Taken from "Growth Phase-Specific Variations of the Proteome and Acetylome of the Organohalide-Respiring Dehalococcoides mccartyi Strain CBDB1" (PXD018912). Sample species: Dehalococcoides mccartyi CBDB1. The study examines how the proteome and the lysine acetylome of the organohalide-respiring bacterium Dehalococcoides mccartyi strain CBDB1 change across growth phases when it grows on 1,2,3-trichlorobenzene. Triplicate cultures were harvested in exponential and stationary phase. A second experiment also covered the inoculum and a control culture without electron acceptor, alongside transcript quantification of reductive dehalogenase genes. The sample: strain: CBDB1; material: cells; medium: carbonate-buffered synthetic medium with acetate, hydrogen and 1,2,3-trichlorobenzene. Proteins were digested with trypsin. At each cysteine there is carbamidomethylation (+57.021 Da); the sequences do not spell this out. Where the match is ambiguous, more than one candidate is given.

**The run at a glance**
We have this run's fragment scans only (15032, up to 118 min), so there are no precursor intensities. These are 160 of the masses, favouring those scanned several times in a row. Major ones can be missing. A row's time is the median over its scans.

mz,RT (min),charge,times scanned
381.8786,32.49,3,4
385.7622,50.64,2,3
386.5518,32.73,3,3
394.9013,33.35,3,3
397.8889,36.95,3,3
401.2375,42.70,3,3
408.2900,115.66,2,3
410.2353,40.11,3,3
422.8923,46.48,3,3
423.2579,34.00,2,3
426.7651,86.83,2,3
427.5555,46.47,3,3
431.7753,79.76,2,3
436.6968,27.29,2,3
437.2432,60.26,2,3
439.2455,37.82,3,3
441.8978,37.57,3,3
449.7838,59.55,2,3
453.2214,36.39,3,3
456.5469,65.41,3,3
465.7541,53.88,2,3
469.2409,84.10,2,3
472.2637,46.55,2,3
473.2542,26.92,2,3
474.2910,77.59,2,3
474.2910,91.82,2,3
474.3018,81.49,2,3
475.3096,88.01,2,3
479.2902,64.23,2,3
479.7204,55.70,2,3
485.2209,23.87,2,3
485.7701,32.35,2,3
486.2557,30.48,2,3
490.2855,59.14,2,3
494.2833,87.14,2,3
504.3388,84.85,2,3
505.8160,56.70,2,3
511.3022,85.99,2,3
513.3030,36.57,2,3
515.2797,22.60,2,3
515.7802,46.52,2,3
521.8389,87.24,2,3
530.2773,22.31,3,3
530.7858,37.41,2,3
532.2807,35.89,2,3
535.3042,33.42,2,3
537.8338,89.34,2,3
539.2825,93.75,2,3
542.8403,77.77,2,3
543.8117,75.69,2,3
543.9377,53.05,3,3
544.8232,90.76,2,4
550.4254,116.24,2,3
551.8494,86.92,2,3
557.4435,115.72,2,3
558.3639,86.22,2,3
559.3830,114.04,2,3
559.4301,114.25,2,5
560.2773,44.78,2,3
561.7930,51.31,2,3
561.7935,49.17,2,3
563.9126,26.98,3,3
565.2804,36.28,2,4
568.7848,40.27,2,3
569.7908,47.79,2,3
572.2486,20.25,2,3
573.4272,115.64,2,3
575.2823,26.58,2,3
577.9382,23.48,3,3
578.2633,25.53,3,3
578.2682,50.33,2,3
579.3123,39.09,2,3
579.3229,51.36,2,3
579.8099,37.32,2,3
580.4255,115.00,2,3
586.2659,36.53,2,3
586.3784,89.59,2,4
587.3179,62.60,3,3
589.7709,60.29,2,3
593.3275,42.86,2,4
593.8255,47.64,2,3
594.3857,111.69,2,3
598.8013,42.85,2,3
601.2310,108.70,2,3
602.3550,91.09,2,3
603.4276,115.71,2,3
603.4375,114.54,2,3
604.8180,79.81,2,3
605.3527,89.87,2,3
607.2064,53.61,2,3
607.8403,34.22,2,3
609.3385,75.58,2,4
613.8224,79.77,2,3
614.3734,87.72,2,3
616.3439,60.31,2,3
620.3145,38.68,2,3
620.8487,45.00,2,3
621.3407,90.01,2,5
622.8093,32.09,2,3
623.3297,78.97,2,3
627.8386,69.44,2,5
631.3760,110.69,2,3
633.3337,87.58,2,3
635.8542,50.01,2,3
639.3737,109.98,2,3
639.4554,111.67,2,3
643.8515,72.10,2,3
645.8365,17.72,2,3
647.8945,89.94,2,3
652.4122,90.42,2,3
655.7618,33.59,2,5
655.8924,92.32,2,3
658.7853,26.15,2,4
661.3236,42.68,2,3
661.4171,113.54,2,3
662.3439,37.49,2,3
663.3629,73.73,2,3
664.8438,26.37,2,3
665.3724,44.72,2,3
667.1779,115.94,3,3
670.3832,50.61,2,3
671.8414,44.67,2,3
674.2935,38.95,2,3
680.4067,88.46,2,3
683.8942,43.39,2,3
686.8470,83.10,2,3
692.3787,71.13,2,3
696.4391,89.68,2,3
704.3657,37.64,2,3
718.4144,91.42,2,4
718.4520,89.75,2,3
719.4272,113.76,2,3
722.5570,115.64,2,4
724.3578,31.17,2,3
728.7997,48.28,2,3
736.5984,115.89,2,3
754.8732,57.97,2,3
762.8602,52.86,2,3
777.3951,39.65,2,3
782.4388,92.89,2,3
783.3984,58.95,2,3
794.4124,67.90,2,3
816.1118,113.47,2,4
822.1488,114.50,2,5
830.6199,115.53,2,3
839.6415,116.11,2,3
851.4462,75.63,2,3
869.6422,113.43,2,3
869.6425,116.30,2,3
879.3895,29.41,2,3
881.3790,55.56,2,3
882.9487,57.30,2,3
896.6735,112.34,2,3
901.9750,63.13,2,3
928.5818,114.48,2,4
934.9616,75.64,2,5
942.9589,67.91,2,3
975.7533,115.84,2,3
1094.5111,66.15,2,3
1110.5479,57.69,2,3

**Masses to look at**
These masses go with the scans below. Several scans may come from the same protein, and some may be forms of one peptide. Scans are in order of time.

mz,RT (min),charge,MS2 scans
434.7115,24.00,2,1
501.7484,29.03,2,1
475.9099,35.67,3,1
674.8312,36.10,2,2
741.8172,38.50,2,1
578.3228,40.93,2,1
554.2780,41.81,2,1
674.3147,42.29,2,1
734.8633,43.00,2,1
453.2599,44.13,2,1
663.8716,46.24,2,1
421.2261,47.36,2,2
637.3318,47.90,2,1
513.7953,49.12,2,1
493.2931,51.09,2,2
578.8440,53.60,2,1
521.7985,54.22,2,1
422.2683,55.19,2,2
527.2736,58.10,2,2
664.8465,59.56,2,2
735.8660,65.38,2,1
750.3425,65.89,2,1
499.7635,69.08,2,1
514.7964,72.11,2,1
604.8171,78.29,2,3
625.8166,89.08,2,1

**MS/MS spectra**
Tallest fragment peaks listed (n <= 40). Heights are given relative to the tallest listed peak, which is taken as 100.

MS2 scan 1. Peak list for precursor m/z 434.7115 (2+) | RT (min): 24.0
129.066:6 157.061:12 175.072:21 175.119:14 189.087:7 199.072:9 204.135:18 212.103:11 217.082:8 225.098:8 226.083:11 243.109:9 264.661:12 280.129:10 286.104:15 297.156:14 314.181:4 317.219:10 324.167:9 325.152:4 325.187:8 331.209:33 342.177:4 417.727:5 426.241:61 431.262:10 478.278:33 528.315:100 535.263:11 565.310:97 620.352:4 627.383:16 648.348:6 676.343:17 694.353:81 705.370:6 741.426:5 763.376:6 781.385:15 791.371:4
Call: SSESFGVR
Estimated confidence: 99%
Explained peaks: b2-H2O = 157.061 | b2 = 175.072 | y1 = 175.119 | internal SE-CO = 189.087 | internal SE-H2O = 199.072 | internal SE = 217.082 | b3-H2O = 286.104 | y3-NH3 = 314.181 | y3 = 331.209 | y4 = 478.278 | y5 = 565.310 | y6-H2O = 676.343 | y6 = 694.353 | y7-H2O = 763.376 | y7 = 781.385
Probable second peptide in the scan: QNVPNIGK (2+), giving y2 = 204.135 | b2 = 243.109 | y3 = 317.219 | b3 = 342.177 | y4 = 431.262 | y5 = 528.315 | y6 = 627.383 | y7 = 741.426

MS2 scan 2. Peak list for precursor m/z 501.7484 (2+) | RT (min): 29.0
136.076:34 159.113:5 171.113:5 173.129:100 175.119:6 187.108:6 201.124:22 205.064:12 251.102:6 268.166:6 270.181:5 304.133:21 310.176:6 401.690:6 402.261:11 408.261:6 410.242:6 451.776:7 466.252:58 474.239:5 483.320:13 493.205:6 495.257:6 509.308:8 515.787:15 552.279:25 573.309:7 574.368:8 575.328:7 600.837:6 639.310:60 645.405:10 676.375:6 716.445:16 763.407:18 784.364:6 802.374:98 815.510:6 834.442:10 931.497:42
Call: SLYSGGQYK
Estimated confidence: 99%
Explained peaks: imm Y = 136.076 | a2 = 173.129 | b2 = 201.124 | internal YS = 251.102 | y2 = 310.176 | y7++ = 401.690 | y4 = 495.257 | y5 = 552.279 | y6 = 639.310 | y7-H2O = 784.364 | y7 = 802.374

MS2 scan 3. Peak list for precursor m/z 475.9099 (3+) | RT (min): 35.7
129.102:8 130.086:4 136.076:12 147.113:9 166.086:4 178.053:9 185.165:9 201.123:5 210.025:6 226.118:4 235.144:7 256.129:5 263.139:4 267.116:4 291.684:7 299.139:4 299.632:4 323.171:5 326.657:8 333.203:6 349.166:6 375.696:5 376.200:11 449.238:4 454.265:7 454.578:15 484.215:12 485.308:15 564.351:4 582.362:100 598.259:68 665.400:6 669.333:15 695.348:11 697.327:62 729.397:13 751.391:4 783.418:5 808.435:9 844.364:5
Call: RPDDNVM[Oxidation]PPQLK
Estimated confidence: 99%
Explained peaks: y1-H2O = 129.102 | y1-NH3 = 130.086 | y1 = 147.113 | internal PQ = 226.118 | y5++ = 291.684 | b5++ = 299.632 | internal PPQ = 323.171 | b6++ = 349.166 | p-CH4SO+++ = 454.578 | b4 = 484.215 | y4 = 485.308 | y5 = 582.362 | b5 = 598.259 | y6-CH4SO = 665.400 | a6 = 669.333 | b6 = 697.327 | y6 = 729.397 | b7 = 844.364

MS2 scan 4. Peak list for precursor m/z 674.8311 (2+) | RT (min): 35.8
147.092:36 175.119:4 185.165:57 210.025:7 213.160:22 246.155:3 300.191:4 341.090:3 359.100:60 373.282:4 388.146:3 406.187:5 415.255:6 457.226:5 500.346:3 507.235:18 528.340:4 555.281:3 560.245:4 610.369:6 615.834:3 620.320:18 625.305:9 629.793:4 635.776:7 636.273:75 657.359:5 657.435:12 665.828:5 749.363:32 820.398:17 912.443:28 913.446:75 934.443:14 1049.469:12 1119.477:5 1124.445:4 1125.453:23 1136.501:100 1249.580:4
Call: VISDNAELTCAR
Estimated confidence: 99%
Explained peaks: y1 = 175.119 | a2 = 185.165 | b2 = 213.160 | y2 = 246.155 | b3 = 300.191 | internal SDNA = 388.146 | y3 = 406.187 | y4 = 507.235 | y10-NH3++ = 560.245 | y5 = 620.320 | p-H2O++ = 665.828 | y6 = 749.363 | y7 = 820.398 | y8 = 934.443 | y9 = 1049.469 | y10-NH3 = 1119.477 | y10 = 1136.501 | y11 = 1249.580

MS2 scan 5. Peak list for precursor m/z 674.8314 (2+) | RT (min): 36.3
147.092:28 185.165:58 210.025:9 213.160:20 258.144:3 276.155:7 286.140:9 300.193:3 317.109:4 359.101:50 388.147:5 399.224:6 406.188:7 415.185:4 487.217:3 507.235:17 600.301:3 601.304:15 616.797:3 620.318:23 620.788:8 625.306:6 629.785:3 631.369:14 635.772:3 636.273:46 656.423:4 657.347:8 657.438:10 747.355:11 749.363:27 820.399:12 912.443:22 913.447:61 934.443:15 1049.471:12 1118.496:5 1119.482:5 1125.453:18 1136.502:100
Same precursor as scan 4. Shared peaks include scan 4's y3, y4, y5, y6, y7, y8, y9 and y10.
Call: VISDNAELTCAR
Estimated confidence: 99%
Explained peaks: a2 = 185.165 | b2 = 213.160 | b3 = 300.193 | internal SDN = 317.109 | internal SDNA = 388.147 | y3 = 406.188 | y4 = 507.235 | b6 = 600.301 | y5 = 620.318 | y6 = 749.363 | y7 = 820.399 | y8 = 934.443 | y9 = 1049.471 | y10-H2O = 1118.496 | y10-NH3 = 1119.482 | y10 = 1136.502

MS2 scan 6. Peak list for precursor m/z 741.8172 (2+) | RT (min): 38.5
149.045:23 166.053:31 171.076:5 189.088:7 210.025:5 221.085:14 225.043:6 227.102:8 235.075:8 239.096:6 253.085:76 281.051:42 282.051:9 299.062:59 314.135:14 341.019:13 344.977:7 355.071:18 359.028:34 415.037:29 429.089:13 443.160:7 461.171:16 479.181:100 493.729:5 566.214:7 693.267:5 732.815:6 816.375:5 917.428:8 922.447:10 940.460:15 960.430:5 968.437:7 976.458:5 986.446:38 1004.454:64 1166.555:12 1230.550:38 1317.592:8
Call: TLHLM[Dioxidation]GMTSPESM[Oxidation]
Estimated confidence: 25%
Lower-ranked matches: TLHLMGM[Dioxidation]TSPESM[Oxidation] - 15%
Explained peaks (best match): y1 = 166.053 | y2-CH4SO = 189.088 | internal PE = 227.102 | y2-H2O = 235.075 | y2 = 253.085 | internal SPE = 314.135 | y4-H2O = 461.171 | y4 = 479.181 | b9-H2O++ = 493.729 | y5 = 566.214 | p-H2O++ = 732.815 | b7 = 816.375 | b8 = 917.428 | a9 = 976.458 | b9-H2O = 986.446 | b9 = 1004.454 | b11 = 1230.550 | b12 = 1317.592

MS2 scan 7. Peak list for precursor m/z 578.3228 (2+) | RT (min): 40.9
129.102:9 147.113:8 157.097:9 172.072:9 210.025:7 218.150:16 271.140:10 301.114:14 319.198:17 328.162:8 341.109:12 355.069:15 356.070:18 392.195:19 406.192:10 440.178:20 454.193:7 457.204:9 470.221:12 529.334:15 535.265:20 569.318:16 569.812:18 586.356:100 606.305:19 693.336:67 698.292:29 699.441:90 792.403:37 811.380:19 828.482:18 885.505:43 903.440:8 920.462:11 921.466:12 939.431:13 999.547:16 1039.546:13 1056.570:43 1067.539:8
Call: VGNGEIGPLTAK
Estimated confidence: 99%
Explained peaks: a2 = 129.102 | y1 = 147.113 | b2 = 157.097 | internal GN = 172.072 | y2 = 218.150 | b3 = 271.140 | internal NGE = 301.114 | y3 = 319.198 | b4 = 328.162 | b5-NH3 = 440.178 | b5 = 457.204 | y5 = 529.334 | p-H2O++ = 569.318 | p-NH3++ = 569.812 | y6 = 586.356 | y7 = 699.441 | y8 = 828.482 | y9 = 885.505 | b10-NH3 = 921.466 | y10 = 999.547 | y11-NH3 = 1039.546 | y11 = 1056.570

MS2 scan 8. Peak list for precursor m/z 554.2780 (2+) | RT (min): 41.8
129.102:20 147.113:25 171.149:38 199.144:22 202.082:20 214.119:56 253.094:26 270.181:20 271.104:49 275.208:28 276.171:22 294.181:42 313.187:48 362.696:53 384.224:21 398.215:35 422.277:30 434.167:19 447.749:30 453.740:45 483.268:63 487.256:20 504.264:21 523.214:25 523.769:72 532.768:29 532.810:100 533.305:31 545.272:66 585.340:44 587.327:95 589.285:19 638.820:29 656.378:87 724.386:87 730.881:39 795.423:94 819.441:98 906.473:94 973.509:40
Call: [Carbamyl]-GTSYAYFKK
Estimated confidence: 85%
Explained peaks: y1-H2O = 129.102 | y1 = 147.113 | b2 = 202.082 | b3-H2O = 271.104 | y2 = 275.208 | y3 = 422.277 | b4-H2O = 434.167 | y7++ = 453.740 | y8++ = 504.264 | b5 = 523.214 | p-H2O++ = 545.272 | y4 = 585.340 | y5 = 656.378 | y6 = 819.441 | y7 = 906.473

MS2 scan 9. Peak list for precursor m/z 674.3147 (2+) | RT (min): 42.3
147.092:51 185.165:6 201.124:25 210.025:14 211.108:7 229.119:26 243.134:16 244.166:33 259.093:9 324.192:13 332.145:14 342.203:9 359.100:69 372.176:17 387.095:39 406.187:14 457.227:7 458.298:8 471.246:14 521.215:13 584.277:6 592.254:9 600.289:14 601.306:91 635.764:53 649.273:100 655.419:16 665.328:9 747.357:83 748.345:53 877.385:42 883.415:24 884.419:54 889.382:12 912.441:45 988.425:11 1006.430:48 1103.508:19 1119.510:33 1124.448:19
Call: EVIEEVGADACR
Estimated confidence: 99%
Explained peaks: a2 = 201.124 | b2-H2O = 211.108 | b2 = 229.119 | b3-H2O = 324.192 | b3 = 342.203 | internal IEE = 372.176 | y3 = 406.187 | b4 = 471.246 | y4 = 521.215 | y5 = 592.254 | b5 = 600.289 | y6 = 649.273 | y7 = 748.345 | y8 = 877.385 | y9-H2O = 988.425 | y9 = 1006.430 | y10 = 1119.510

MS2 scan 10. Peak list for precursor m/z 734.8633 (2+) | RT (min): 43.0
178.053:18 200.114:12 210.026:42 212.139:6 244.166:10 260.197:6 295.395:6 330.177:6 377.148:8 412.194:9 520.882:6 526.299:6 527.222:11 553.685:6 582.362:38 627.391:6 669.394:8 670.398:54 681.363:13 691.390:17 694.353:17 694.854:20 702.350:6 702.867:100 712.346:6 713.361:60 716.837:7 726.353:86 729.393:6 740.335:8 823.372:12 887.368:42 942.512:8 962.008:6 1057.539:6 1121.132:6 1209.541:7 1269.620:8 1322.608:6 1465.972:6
Against scan 3, this peptide measures about 43.00 Da heavier. The peaks in common include scan 3's y5 and y6. Shifted by that mass: scan 3's b4 to 527.222, b6 to 740.335, b7 to 887.368.
Call: [Carbamyl]-RPDDNVM[Oxidation]PPQLK
Estimated confidence: 85%
Explained peaks: b1 = 200.114 | y2 = 260.197 | b3 = 412.194 | b4 = 527.222 | y5 = 582.362 | p-CH4SO++ = 702.867 | p-NH3++ = 726.353 | y6 = 729.393 | b6 = 740.335 | b7-CH4SO = 823.372 | b7 = 887.368 | y8 = 942.512 | y9 = 1057.539 | b10 = 1209.541 | y11 = 1269.620 | b11 = 1322.608

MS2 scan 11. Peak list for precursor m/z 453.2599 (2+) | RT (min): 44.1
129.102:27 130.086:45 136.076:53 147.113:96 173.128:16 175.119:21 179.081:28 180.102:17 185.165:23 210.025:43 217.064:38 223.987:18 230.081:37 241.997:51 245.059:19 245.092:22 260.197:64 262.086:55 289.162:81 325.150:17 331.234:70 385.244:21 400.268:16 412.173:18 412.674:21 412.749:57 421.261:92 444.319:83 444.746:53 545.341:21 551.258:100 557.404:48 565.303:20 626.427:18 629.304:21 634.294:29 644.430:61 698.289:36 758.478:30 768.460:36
Call: M[Oxidation]NSILAIK
Estimated confidence: 99%
Explained peaks: y1-H2O = 129.102 | y1-NH3 = 130.086 | y1 = 147.113 | b2-NH3 = 245.059 | y2 = 260.197 | b2 = 262.086 | y3 = 331.234 | internal SILA = 385.244 | p-CH4SO++ = 421.261 | y4 = 444.319 | p-NH3++ = 444.746 | y5 = 557.404 | y6-H2O = 626.427 | y6 = 644.430 | y7 = 758.478

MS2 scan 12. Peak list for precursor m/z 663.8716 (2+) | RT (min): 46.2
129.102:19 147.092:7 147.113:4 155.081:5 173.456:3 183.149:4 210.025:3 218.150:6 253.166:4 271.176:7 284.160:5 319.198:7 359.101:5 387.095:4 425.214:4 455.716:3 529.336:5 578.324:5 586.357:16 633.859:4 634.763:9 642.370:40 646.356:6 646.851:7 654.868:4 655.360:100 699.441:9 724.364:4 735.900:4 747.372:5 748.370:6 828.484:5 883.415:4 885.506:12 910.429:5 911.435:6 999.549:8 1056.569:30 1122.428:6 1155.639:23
Relative to scan 7, the neutral mass is about 171.10 Da heavier. The peaks in common include scan 7's y3, y5, y6, y7, y8, y9, y10 and y11.
Call: [Carbamyl]-KVGNGEIGPLTAK
Estimated confidence: 70%
Lower-ranked matches: K[Carbamyl]VGNGEIGPLTAK - 20%
Explained peaks (best match): y1-H2O = 129.102 | y1 = 147.113 | internal GP = 155.081 | y2 = 218.150 | b2-H2O = 253.166 | b2 = 271.176 | y3 = 319.198 | b4-NH3 = 425.214 | y5 = 529.336 | y12++ = 578.324 | y6 = 586.357 | p-H2O++ = 654.868 | p-NH3++ = 655.360 | y7 = 699.441 | b7-NH3 = 724.364 | y8 = 828.484 | y9 = 885.506 | y10 = 999.549 | y11 = 1056.569 | y12 = 1155.639

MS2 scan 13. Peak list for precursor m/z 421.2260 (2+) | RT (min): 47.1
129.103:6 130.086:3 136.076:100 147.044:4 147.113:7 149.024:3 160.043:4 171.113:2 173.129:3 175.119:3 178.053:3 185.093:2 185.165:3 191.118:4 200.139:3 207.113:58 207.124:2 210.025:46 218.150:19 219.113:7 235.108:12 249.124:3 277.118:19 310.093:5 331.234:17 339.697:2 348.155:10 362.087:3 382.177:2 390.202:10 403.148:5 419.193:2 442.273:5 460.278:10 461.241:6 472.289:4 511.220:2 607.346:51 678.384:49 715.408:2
Call: YAFEIAK
Estimated confidence: 99%
Explained peaks: y1-H2O = 129.103 | y1-NH3 = 130.086 | imm Y = 136.076 | y1 = 147.113 | internal AF-CO = 191.118 | y2-H2O = 200.139 | a2 = 207.113 | y2 = 218.150 | internal AF = 219.113 | b2 = 235.108 | internal FE-CO = 249.124 | internal FE = 277.118 | y3 = 331.234 | y6++ = 339.697 | internal AFE = 348.155 | b3 = 382.177 | internal FEI = 390.202 | y4 = 460.278 | internal AFEI = 461.241 | b4 = 511.220 | y5 = 607.346 | y6 = 678.384

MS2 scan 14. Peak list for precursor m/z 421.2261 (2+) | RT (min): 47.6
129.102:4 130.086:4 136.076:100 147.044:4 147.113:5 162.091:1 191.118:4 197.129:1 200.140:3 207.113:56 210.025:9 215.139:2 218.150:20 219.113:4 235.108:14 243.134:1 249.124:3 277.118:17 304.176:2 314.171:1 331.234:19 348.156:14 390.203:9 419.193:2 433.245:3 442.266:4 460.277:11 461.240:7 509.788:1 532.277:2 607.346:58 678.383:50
The same precursor as scan 13. The peaks in common include that scan's b2, y1, y2, y3, y4, y5 and y6.
Call: YAFEIAK
Estimated confidence: 99%
Explained peaks: y1-H2O = 129.102 | y1-NH3 = 130.086 | imm Y = 136.076 | y1 = 147.113 | internal AF-CO = 191.118 | y2-H2O = 200.140 | a2 = 207.113 | internal EI-CO = 215.139 | y2 = 218.150 | internal AF = 219.113 | b2 = 235.108 | internal EI = 243.134 | internal FE-CO = 249.124 | internal FE = 277.118 | y5++ = 304.176 | internal EIA = 314.171 | y3 = 331.234 | internal AFE = 348.156 | internal FEI = 390.203 | y4-H2O = 442.266 | y4 = 460.277 | internal AFEI = 461.240 | y5 = 607.346 | y6 = 678.383

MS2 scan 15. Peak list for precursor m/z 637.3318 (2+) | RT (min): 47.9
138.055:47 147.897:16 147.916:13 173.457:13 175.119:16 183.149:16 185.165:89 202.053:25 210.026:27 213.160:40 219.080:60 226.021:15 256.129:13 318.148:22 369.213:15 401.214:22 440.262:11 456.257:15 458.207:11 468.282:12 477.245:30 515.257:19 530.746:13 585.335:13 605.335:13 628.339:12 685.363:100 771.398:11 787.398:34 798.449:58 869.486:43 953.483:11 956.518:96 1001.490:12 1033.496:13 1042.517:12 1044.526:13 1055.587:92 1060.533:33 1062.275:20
Call: AM[Oxidation]VSALGINPER
Estimated confidence: 99%
Explained peaks: y1 = 175.119 | b2 = 219.080 | b3 = 318.148 | y3 = 401.214 | b5-H2O = 458.207 | y4 = 515.257 | p-CH4SO++ = 605.335 | y5 = 628.339 | y6 = 685.363 | y7 = 798.449 | y8 = 869.486 | b10-NH3 = 953.483 | y9 = 956.518 | y10 = 1055.587

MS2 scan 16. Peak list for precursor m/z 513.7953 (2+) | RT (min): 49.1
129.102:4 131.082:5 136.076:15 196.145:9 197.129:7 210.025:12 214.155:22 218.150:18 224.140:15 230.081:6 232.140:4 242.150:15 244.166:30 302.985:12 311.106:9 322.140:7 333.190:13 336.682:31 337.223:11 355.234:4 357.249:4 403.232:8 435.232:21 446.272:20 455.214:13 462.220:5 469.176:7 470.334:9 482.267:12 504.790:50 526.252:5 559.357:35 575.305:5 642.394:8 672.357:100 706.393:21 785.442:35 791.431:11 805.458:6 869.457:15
Call: QIIPLEDAK
Estimated confidence: 99%
Explained peaks: y1-H2O = 129.102 | a2 = 214.155 | y2 = 218.150 | b2-H2O = 224.140 | b2 = 242.150 | y6++ = 336.682 | b3-H2O = 337.223 | b3 = 355.234 | internal PLED = 455.214 | y4 = 462.220 | p-H2O++ = 504.790 | internal PLEDA = 526.252 | y5 = 575.305 | y6 = 672.357 | y7 = 785.442 | b7-H2O = 791.431
Probable second peptide in the scan: SAYM[Oxidation]LITGR (2+), giving y2 = 232.140 | b3 = 322.140 | y3 = 333.190 | y4 = 446.272 | b4 = 469.176 | y5 = 559.357 | y6 = 706.393 | y7 = 869.457

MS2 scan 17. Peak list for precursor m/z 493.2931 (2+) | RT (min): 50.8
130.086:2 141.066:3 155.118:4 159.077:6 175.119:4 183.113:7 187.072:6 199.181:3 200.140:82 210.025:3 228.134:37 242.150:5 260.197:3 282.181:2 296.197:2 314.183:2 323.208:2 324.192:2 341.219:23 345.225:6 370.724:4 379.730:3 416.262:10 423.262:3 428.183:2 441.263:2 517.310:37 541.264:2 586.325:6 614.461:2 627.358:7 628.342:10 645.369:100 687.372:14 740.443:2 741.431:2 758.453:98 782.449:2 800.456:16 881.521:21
Call: NLIQTAGLR
Estimated confidence: 99%
Explained peaks: y1 = 175.119 | a2 = 200.140 | b2 = 228.134 | internal IQ = 242.150 | y6-H2O++ = 314.183 | b3-H2O = 323.208 | b3-NH3 = 324.192 | b3 = 341.219 | y3 = 345.225 | y7-H2O++ = 370.724 | y7++ = 379.730 | y4 = 416.262 | y5 = 517.310 | y6-H2O = 627.358 | y6-NH3 = 628.342 | y6 = 645.369 | y7-H2O = 740.443 | y7-NH3 = 741.431 | y7 = 758.453

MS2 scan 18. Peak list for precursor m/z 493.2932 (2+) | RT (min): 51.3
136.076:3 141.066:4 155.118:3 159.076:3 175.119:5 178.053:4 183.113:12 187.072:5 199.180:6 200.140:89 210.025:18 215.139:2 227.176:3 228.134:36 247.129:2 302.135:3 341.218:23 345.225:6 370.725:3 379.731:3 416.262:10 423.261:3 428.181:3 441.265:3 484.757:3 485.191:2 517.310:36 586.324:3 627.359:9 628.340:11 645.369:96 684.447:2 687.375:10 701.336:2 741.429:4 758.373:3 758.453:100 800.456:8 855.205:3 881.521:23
The same precursor as scan 17. Shared peaks include that scan's b3, y1, y3, y4, y5, y6, y7 and y7++.
Call: NLIQTAGLR
Estimated confidence: 99%
Explained peaks: y1 = 175.119 | internal LI-CO = 199.180 | a2 = 200.140 | internal LI = 227.176 | b2 = 228.134 | b3 = 341.218 | y3 = 345.225 | y7-H2O++ = 370.725 | y7++ = 379.731 | y4 = 416.262 | y5 = 517.310 | y6-H2O = 627.359 | y6-NH3 = 628.340 | y6 = 645.369 | y7-NH3 = 741.429 | y7 = 758.453

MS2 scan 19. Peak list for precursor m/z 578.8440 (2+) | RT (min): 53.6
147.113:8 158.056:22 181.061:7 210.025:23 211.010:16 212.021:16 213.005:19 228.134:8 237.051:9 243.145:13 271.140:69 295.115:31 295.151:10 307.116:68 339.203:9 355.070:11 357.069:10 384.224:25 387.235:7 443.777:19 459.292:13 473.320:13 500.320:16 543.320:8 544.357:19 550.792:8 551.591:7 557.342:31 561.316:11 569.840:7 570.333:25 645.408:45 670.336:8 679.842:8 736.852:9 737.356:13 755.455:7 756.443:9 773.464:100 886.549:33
Call: [Carbamyl]-NLIQTAGLRK
Estimated confidence: 90%
Explained peaks: y1 = 147.113 | b1 = 158.056 | a2 = 243.145 | b2 = 271.140 | b3 = 384.224 | y7++ = 387.235 | y8++ = 443.777 | y4 = 473.320 | y9++ = 500.320 | y5 = 544.357 | p-H2O++ = 569.840 | p-NH3++ = 570.333 | y6 = 645.408 | y7-H2O = 755.455 | y7-NH3 = 756.443 | y7 = 773.464 | y8 = 886.549

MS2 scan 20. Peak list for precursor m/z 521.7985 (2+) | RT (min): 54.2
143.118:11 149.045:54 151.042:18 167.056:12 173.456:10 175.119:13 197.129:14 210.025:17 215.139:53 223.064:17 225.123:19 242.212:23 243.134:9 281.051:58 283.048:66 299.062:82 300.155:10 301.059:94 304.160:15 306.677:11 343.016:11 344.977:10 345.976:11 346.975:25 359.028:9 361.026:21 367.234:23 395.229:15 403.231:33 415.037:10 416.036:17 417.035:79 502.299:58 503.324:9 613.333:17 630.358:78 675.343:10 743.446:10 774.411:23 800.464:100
Call: ELGLQVVER
Estimated confidence: 99%
Explained peaks: y1 = 175.119 | a2 = 215.139 | b2-H2O = 225.123 | b2 = 243.134 | b3 = 300.155 | y2 = 304.160 | y5-H2O++ = 306.677 | b4-H2O = 395.229 | y3 = 403.231 | y4 = 502.299 | y5-NH3 = 613.333 | y5 = 630.358 | y6 = 743.446 | y7 = 800.464

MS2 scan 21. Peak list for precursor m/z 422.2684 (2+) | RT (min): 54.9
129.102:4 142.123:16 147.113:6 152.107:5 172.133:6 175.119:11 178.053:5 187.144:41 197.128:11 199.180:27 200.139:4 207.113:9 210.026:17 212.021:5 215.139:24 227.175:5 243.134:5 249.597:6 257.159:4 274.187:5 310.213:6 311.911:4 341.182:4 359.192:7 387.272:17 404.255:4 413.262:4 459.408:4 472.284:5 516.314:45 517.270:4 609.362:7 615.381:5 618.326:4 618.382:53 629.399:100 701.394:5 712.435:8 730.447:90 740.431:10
Call: ITIELVR
Estimated confidence: 99%
Explained peaks: y1 = 175.119 | a2 = 187.144 | b2-H2O = 197.128 | b2 = 215.139 | internal IE = 243.134 | y2-NH3 = 257.159 | y2 = 274.187 | b3-H2O = 310.213 | y3 = 387.272 | p-H2O++ = 413.262 | y4 = 516.314 | y5 = 629.399 | y6-H2O = 712.435 | y6 = 730.447

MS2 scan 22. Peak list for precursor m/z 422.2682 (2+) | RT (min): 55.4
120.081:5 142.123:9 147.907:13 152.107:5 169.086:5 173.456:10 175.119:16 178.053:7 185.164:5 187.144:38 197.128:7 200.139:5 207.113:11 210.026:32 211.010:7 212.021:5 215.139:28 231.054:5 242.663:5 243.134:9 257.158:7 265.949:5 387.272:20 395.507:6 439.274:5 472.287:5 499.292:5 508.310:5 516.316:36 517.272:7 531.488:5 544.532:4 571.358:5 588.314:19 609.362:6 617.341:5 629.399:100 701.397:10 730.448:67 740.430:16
The same precursor as scan 21. Recurring here: that scan's b2, y1, y3, y4, y5 and y6.
Call: ITIELVR
Estimated confidence: 99%
Explained peaks: y1 = 175.119 | a2 = 187.144 | b2-H2O = 197.128 | b2 = 215.139 | internal IE = 243.134 | y2-NH3 = 257.158 | y3 = 387.272 | y4-NH3 = 499.292 | y4 = 516.316 | y5 = 629.399 | y6 = 730.448

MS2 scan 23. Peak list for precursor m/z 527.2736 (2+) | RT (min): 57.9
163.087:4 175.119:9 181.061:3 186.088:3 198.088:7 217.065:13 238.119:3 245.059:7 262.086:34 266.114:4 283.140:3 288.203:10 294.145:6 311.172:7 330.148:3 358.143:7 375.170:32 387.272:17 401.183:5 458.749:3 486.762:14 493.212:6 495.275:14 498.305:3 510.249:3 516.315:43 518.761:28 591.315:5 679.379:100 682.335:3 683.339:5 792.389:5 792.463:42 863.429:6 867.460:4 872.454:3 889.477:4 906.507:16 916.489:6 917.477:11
Call: M[Oxidation]NLYEVLR
Estimated confidence: 99%
Explained peaks: y1 = 175.119 | b2-CH4SO = 198.088 | b2-NH3 = 245.059 | b2 = 262.086 | y2 = 288.203 | b3-CH4SO = 311.172 | b3-NH3 = 358.143 | b3 = 375.170 | y3 = 387.272 | p-CH4SO++ = 495.275 | y4-H2O = 498.305 | y4 = 516.315 | p-NH3++ = 518.761 | y5 = 679.379 | y6 = 792.463 | y7-NH3 = 889.477 | y7 = 906.507

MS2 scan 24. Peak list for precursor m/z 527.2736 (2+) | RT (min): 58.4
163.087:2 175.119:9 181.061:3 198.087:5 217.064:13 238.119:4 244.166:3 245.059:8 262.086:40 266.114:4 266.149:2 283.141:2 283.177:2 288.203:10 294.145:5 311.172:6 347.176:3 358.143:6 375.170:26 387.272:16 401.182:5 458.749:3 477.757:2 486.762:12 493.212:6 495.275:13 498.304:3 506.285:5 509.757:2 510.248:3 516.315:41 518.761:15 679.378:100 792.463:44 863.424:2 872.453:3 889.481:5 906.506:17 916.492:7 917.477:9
The same precursor as scan 23. Recurring here: scan 23's b3, y1, y2, y3, y4, y5, y6 and y7.
Call: M[Oxidation]NLYEVLR
Estimated confidence: 99%
Explained peaks: y1 = 175.119 | b2-CH4SO = 198.087 | b2-NH3 = 245.059 | b2 = 262.086 | y2 = 288.203 | b3-CH4SO = 311.172 | a3 = 347.176 | b3-NH3 = 358.143 | b3 = 375.170 | y3 = 387.272 | p-CH4SO++ = 495.275 | y4-H2O = 498.304 | y4 = 516.315 | p-NH3++ = 518.761 | y5 = 679.378 | y6 = 792.463 | y7-NH3 = 889.481 | y7 = 906.506

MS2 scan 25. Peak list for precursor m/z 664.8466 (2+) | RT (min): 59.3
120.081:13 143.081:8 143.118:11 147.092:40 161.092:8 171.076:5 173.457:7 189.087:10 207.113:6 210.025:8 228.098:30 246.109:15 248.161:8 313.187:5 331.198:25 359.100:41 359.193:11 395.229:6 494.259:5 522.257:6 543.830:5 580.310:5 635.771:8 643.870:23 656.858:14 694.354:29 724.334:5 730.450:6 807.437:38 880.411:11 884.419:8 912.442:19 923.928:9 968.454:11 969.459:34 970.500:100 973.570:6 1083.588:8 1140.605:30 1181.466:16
Call: STGIYLNNAFTK
Estimated confidence: 99%
Explained peaks: imm F = 120.081 | a2 = 161.092 | b2-H2O = 171.076 | b2 = 189.087 | b3-H2O = 228.098 | b3 = 246.109 | y2 = 248.161 | a4 = 331.198 | b4 = 359.193 | y3 = 395.229 | a5 = 494.259 | b5 = 522.257 | y5 = 580.310 | y6 = 694.354 | y7 = 807.437 | y8 = 970.500 | y9 = 1083.588 | y10 = 1140.605

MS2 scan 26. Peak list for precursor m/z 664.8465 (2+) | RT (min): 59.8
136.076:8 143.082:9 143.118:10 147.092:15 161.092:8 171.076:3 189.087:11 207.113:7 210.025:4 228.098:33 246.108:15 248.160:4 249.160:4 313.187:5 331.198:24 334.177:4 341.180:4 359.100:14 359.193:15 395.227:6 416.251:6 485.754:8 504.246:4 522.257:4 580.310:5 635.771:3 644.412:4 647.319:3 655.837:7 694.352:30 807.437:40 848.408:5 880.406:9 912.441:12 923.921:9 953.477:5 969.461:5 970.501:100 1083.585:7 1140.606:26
The same precursor as scan 25. Recurring here: that scan's y2, y3, y5, y6, y7, y8, y9 and y10.
Call: STGIYLNNAFTK
Estimated confidence: 99%
Explained peaks: imm Y = 136.076 | a2 = 161.092 | b2-H2O = 171.076 | b2 = 189.087 | b3-H2O = 228.098 | b3 = 246.108 | y2 = 248.160 | a4 = 331.198 | internal GIY = 334.177 | b4-H2O = 341.180 | b4 = 359.193 | y3 = 395.227 | y8++ = 485.754 | b5-H2O = 504.246 | b5 = 522.257 | y5 = 580.310 | p-H2O++ = 655.837 | y6 = 694.352 | y7 = 807.437 | y8-NH3 = 953.477 | y8 = 970.501 | y9 = 1083.585 | y10 = 1140.606

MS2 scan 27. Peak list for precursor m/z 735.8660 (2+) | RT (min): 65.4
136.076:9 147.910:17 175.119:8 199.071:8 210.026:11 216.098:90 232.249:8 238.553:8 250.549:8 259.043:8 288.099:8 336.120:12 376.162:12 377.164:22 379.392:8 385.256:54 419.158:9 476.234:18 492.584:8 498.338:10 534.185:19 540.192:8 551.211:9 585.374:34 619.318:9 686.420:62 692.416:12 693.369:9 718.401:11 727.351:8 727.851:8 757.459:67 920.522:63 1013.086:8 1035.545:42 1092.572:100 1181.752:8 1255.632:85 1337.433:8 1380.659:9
Call: TNYGDYATSLPLR
Estimated confidence: 99%
Explained peaks: imm Y = 136.076 | y1 = 175.119 | b2-NH3 = 199.071 | b2 = 216.098 | internal YGD = 336.120 | y3 = 385.256 | b4-NH3 = 419.158 | y4 = 498.338 | b5-NH3 = 534.185 | b5 = 551.211 | y5 = 585.374 | y11-H2O++ = 619.318 | y6 = 686.420 | p-NH3++ = 727.351 | p-NH3++ isotope = 727.851 | y7 = 757.459 | y8 = 920.522 | y9 = 1035.545 | y10 = 1092.572 | y11 = 1255.632

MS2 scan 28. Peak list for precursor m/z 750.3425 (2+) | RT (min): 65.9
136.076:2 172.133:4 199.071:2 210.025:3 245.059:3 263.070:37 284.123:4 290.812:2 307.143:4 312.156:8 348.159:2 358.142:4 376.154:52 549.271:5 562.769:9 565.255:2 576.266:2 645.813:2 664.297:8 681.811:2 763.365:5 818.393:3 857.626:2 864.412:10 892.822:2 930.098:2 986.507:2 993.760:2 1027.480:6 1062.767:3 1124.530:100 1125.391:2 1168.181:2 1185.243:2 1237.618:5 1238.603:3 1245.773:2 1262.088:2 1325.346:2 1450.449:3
Call: M[Oxidation]DLPYTVDELCK
Estimated confidence: 99%
Explained peaks: imm Y = 136.076 | b2-CH4SO = 199.071 | b2-H2O = 245.059 | b2 = 263.070 | y2 = 307.143 | b3-CH4SO = 312.156 | a3 = 348.159 | b3-H2O = 358.142 | b3 = 376.154 | y4 = 549.271 | y9++ = 562.769 | internal PYTVD = 576.266 | y5 = 664.297 | y6 = 763.365 | y7 = 864.412 | y8 = 1027.480 | y9 = 1124.530 | y10 = 1237.618

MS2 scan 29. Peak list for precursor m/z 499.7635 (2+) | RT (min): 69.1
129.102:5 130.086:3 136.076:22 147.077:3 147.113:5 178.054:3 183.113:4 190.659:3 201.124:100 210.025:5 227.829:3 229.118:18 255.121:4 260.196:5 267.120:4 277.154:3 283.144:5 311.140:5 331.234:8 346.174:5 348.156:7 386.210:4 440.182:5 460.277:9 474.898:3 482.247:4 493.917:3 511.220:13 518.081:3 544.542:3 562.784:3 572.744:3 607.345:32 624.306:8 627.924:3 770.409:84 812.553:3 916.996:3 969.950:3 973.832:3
Call: DLYFEAIK
Estimated confidence: 99%
Explained peaks: y1-H2O = 129.102 | y1-NH3 = 130.086 | imm Y = 136.076 | y1 = 147.113 | a2 = 201.124 | b2 = 229.118 | y2 = 260.196 | internal LY = 277.154 | internal YF-CO = 283.144 | internal YF = 311.140 | y3 = 331.234 | internal FEA = 348.156 | internal YFE = 440.182 | y4 = 460.277 | internal YFEA = 511.220 | y5 = 607.345 | y6 = 770.409

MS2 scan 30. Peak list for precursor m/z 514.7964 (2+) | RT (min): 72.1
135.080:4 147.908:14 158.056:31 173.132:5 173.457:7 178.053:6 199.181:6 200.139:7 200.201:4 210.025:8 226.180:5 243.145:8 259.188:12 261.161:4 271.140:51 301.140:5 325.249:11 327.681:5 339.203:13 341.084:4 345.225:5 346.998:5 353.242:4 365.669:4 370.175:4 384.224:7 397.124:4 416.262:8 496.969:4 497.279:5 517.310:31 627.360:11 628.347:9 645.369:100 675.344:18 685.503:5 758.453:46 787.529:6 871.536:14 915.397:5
Compared with scan 18, this peptide measures about 43.01 Da heavier. Shared peaks include that scan's y3, y4, y5, y6 and y7. Moved by the same mass: that scan's b2 to 271.140, b3 to 384.224.
Call: [Carbamyl]-NLIQTAGLR
Estimated confidence: 90%
Explained peaks: b1 = 158.056 | a2 = 243.145 | b2 = 271.140 | y3 = 345.225 | b3 = 384.224 | y4 = 416.262 | y5 = 517.310 | y6-H2O = 627.360 | y6-NH3 = 628.347 | y6 = 645.369 | y7 = 758.453 | y8 = 871.536

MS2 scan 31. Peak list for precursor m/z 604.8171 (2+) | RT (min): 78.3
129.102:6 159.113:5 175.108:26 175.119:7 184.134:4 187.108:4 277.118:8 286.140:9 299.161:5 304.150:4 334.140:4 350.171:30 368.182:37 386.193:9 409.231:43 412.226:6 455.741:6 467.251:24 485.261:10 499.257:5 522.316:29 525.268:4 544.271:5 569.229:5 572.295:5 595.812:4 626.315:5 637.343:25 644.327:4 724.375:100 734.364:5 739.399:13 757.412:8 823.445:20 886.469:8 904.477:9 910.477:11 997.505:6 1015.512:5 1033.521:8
Call: EGDKITLFEGV with an M+1 precursor
Estimated confidence: 90%
Explained peaks: y2 = 175.108 | y3-H2O = 286.140 | y3 = 304.150 | internal FEG = 334.140 | b5-H2O = 525.268 | b6-H2O = 626.315 | b6 = 644.327 | b7-H2O = 739.399 | b7 = 757.412 | b8-H2O = 886.469 | b8 = 904.477 | b9-H2O = 1015.512 | b9 = 1033.521

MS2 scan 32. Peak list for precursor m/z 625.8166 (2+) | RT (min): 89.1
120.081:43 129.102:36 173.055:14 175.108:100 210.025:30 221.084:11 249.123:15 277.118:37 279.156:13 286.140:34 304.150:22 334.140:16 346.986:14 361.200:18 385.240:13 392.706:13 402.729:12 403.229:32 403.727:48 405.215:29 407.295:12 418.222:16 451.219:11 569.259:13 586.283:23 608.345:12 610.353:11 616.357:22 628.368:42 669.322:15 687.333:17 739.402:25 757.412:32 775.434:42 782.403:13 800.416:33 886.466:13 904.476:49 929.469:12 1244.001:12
Call: [Carbamyl]-EGDKITLFEGV
Estimated confidence: 85%
Explained peaks: imm F = 120.081 | b1 = 173.055 | y2 = 175.108 | y3-H2O = 286.140 | y3 = 304.150 | internal FEG = 334.140 | y4 = 451.219 | b5-NH3 = 569.259 | b5 = 586.283 | b6-H2O = 669.322 | b6 = 687.333 | b7-H2O = 782.403 | b7 = 800.416 | b8-H2O = 929.469

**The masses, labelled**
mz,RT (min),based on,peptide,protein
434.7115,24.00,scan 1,SSESFGVR,ilvE
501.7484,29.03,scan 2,SLYSGGQYK,argS
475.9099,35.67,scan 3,RPDDNVM[Oxidation]PPQLK,ilvE
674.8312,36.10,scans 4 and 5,VISDNAELTCAR,argS
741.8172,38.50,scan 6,TLHLM[Dioxidation]GMTSPESM[Oxidation] (only a guess),"argS, if the peptide is right"
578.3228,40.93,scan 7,VGNGEIGPLTAK,ilvE
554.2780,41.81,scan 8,[Carbamyl]-GTSYAYFKK,ilvE
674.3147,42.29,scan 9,EVIEEVGADACR,argS
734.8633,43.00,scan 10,[Carbamyl]-RPDDNVM[Oxidation]PPQLK,ilvE
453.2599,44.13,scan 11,M[Oxidation]NSILAIK,argS
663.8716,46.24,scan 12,[Carbamyl]-KVGNGEIGPLTAK (site uncertain),ilvE
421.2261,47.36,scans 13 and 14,YAFEIAK,rplW
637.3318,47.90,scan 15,AM[Oxidation]VSALGINPER,argS
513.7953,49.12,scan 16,QIIPLEDAK,ilvE
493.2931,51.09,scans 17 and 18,NLIQTAGLR,rplW
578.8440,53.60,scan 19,[Carbamyl]-NLIQTAGLRK,rplW
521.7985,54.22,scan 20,ELGLQVVER,ilvE
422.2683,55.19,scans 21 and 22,ITIELVR,ilvE
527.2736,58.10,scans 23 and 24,M[Oxidation]NLYEVLR,rplW
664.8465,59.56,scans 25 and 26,STGIYLNNAFTK,ilvE
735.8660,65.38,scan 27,TNYGDYATSLPLR,argS
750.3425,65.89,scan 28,M[Oxidation]DLPYTVDELCK,ilvE
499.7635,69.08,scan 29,DLYFEAIK,ilvE
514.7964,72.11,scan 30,[Carbamyl]-NLIQTAGLR,rplW
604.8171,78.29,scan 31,EGDKITLFEGV with an M+1 precursor,rplW
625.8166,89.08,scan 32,[Carbamyl]-EGDKITLFEGV,rplW

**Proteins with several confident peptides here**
- Scans 1, 3, 7, 8, 10, 12, 16, 20, 21, 22, 25, 26, 28 and 29: 11 peptides of Branched-chain-amino-acid aminotransferase (ilvE, A0A916NU17). These scans cover residues 2-19, 69-87, 104-111, 144-167, 228-236, 268-280 and 283-290 of its 306 residues.
- Scans 2, 4, 5, 9, 11, 15 and 27: 6 peptides of Arginine--tRNA ligase (argS, Q3ZYF0). These scans cover residues 1-8, 43-55, 266-274, 354-365, 397-408 and 519-530 of its 556 residues. Scan 6 may belong here too.
- Scans 13, 14, 17, 18, 19, 23, 24, 30, 31 and 32: 5 peptides of Large ribosomal subunit protein uL23 (rplW, Q3ZZM2). These scans cover residues 1-8, 25-31, 68-77 and 84-94 of its 94 residues.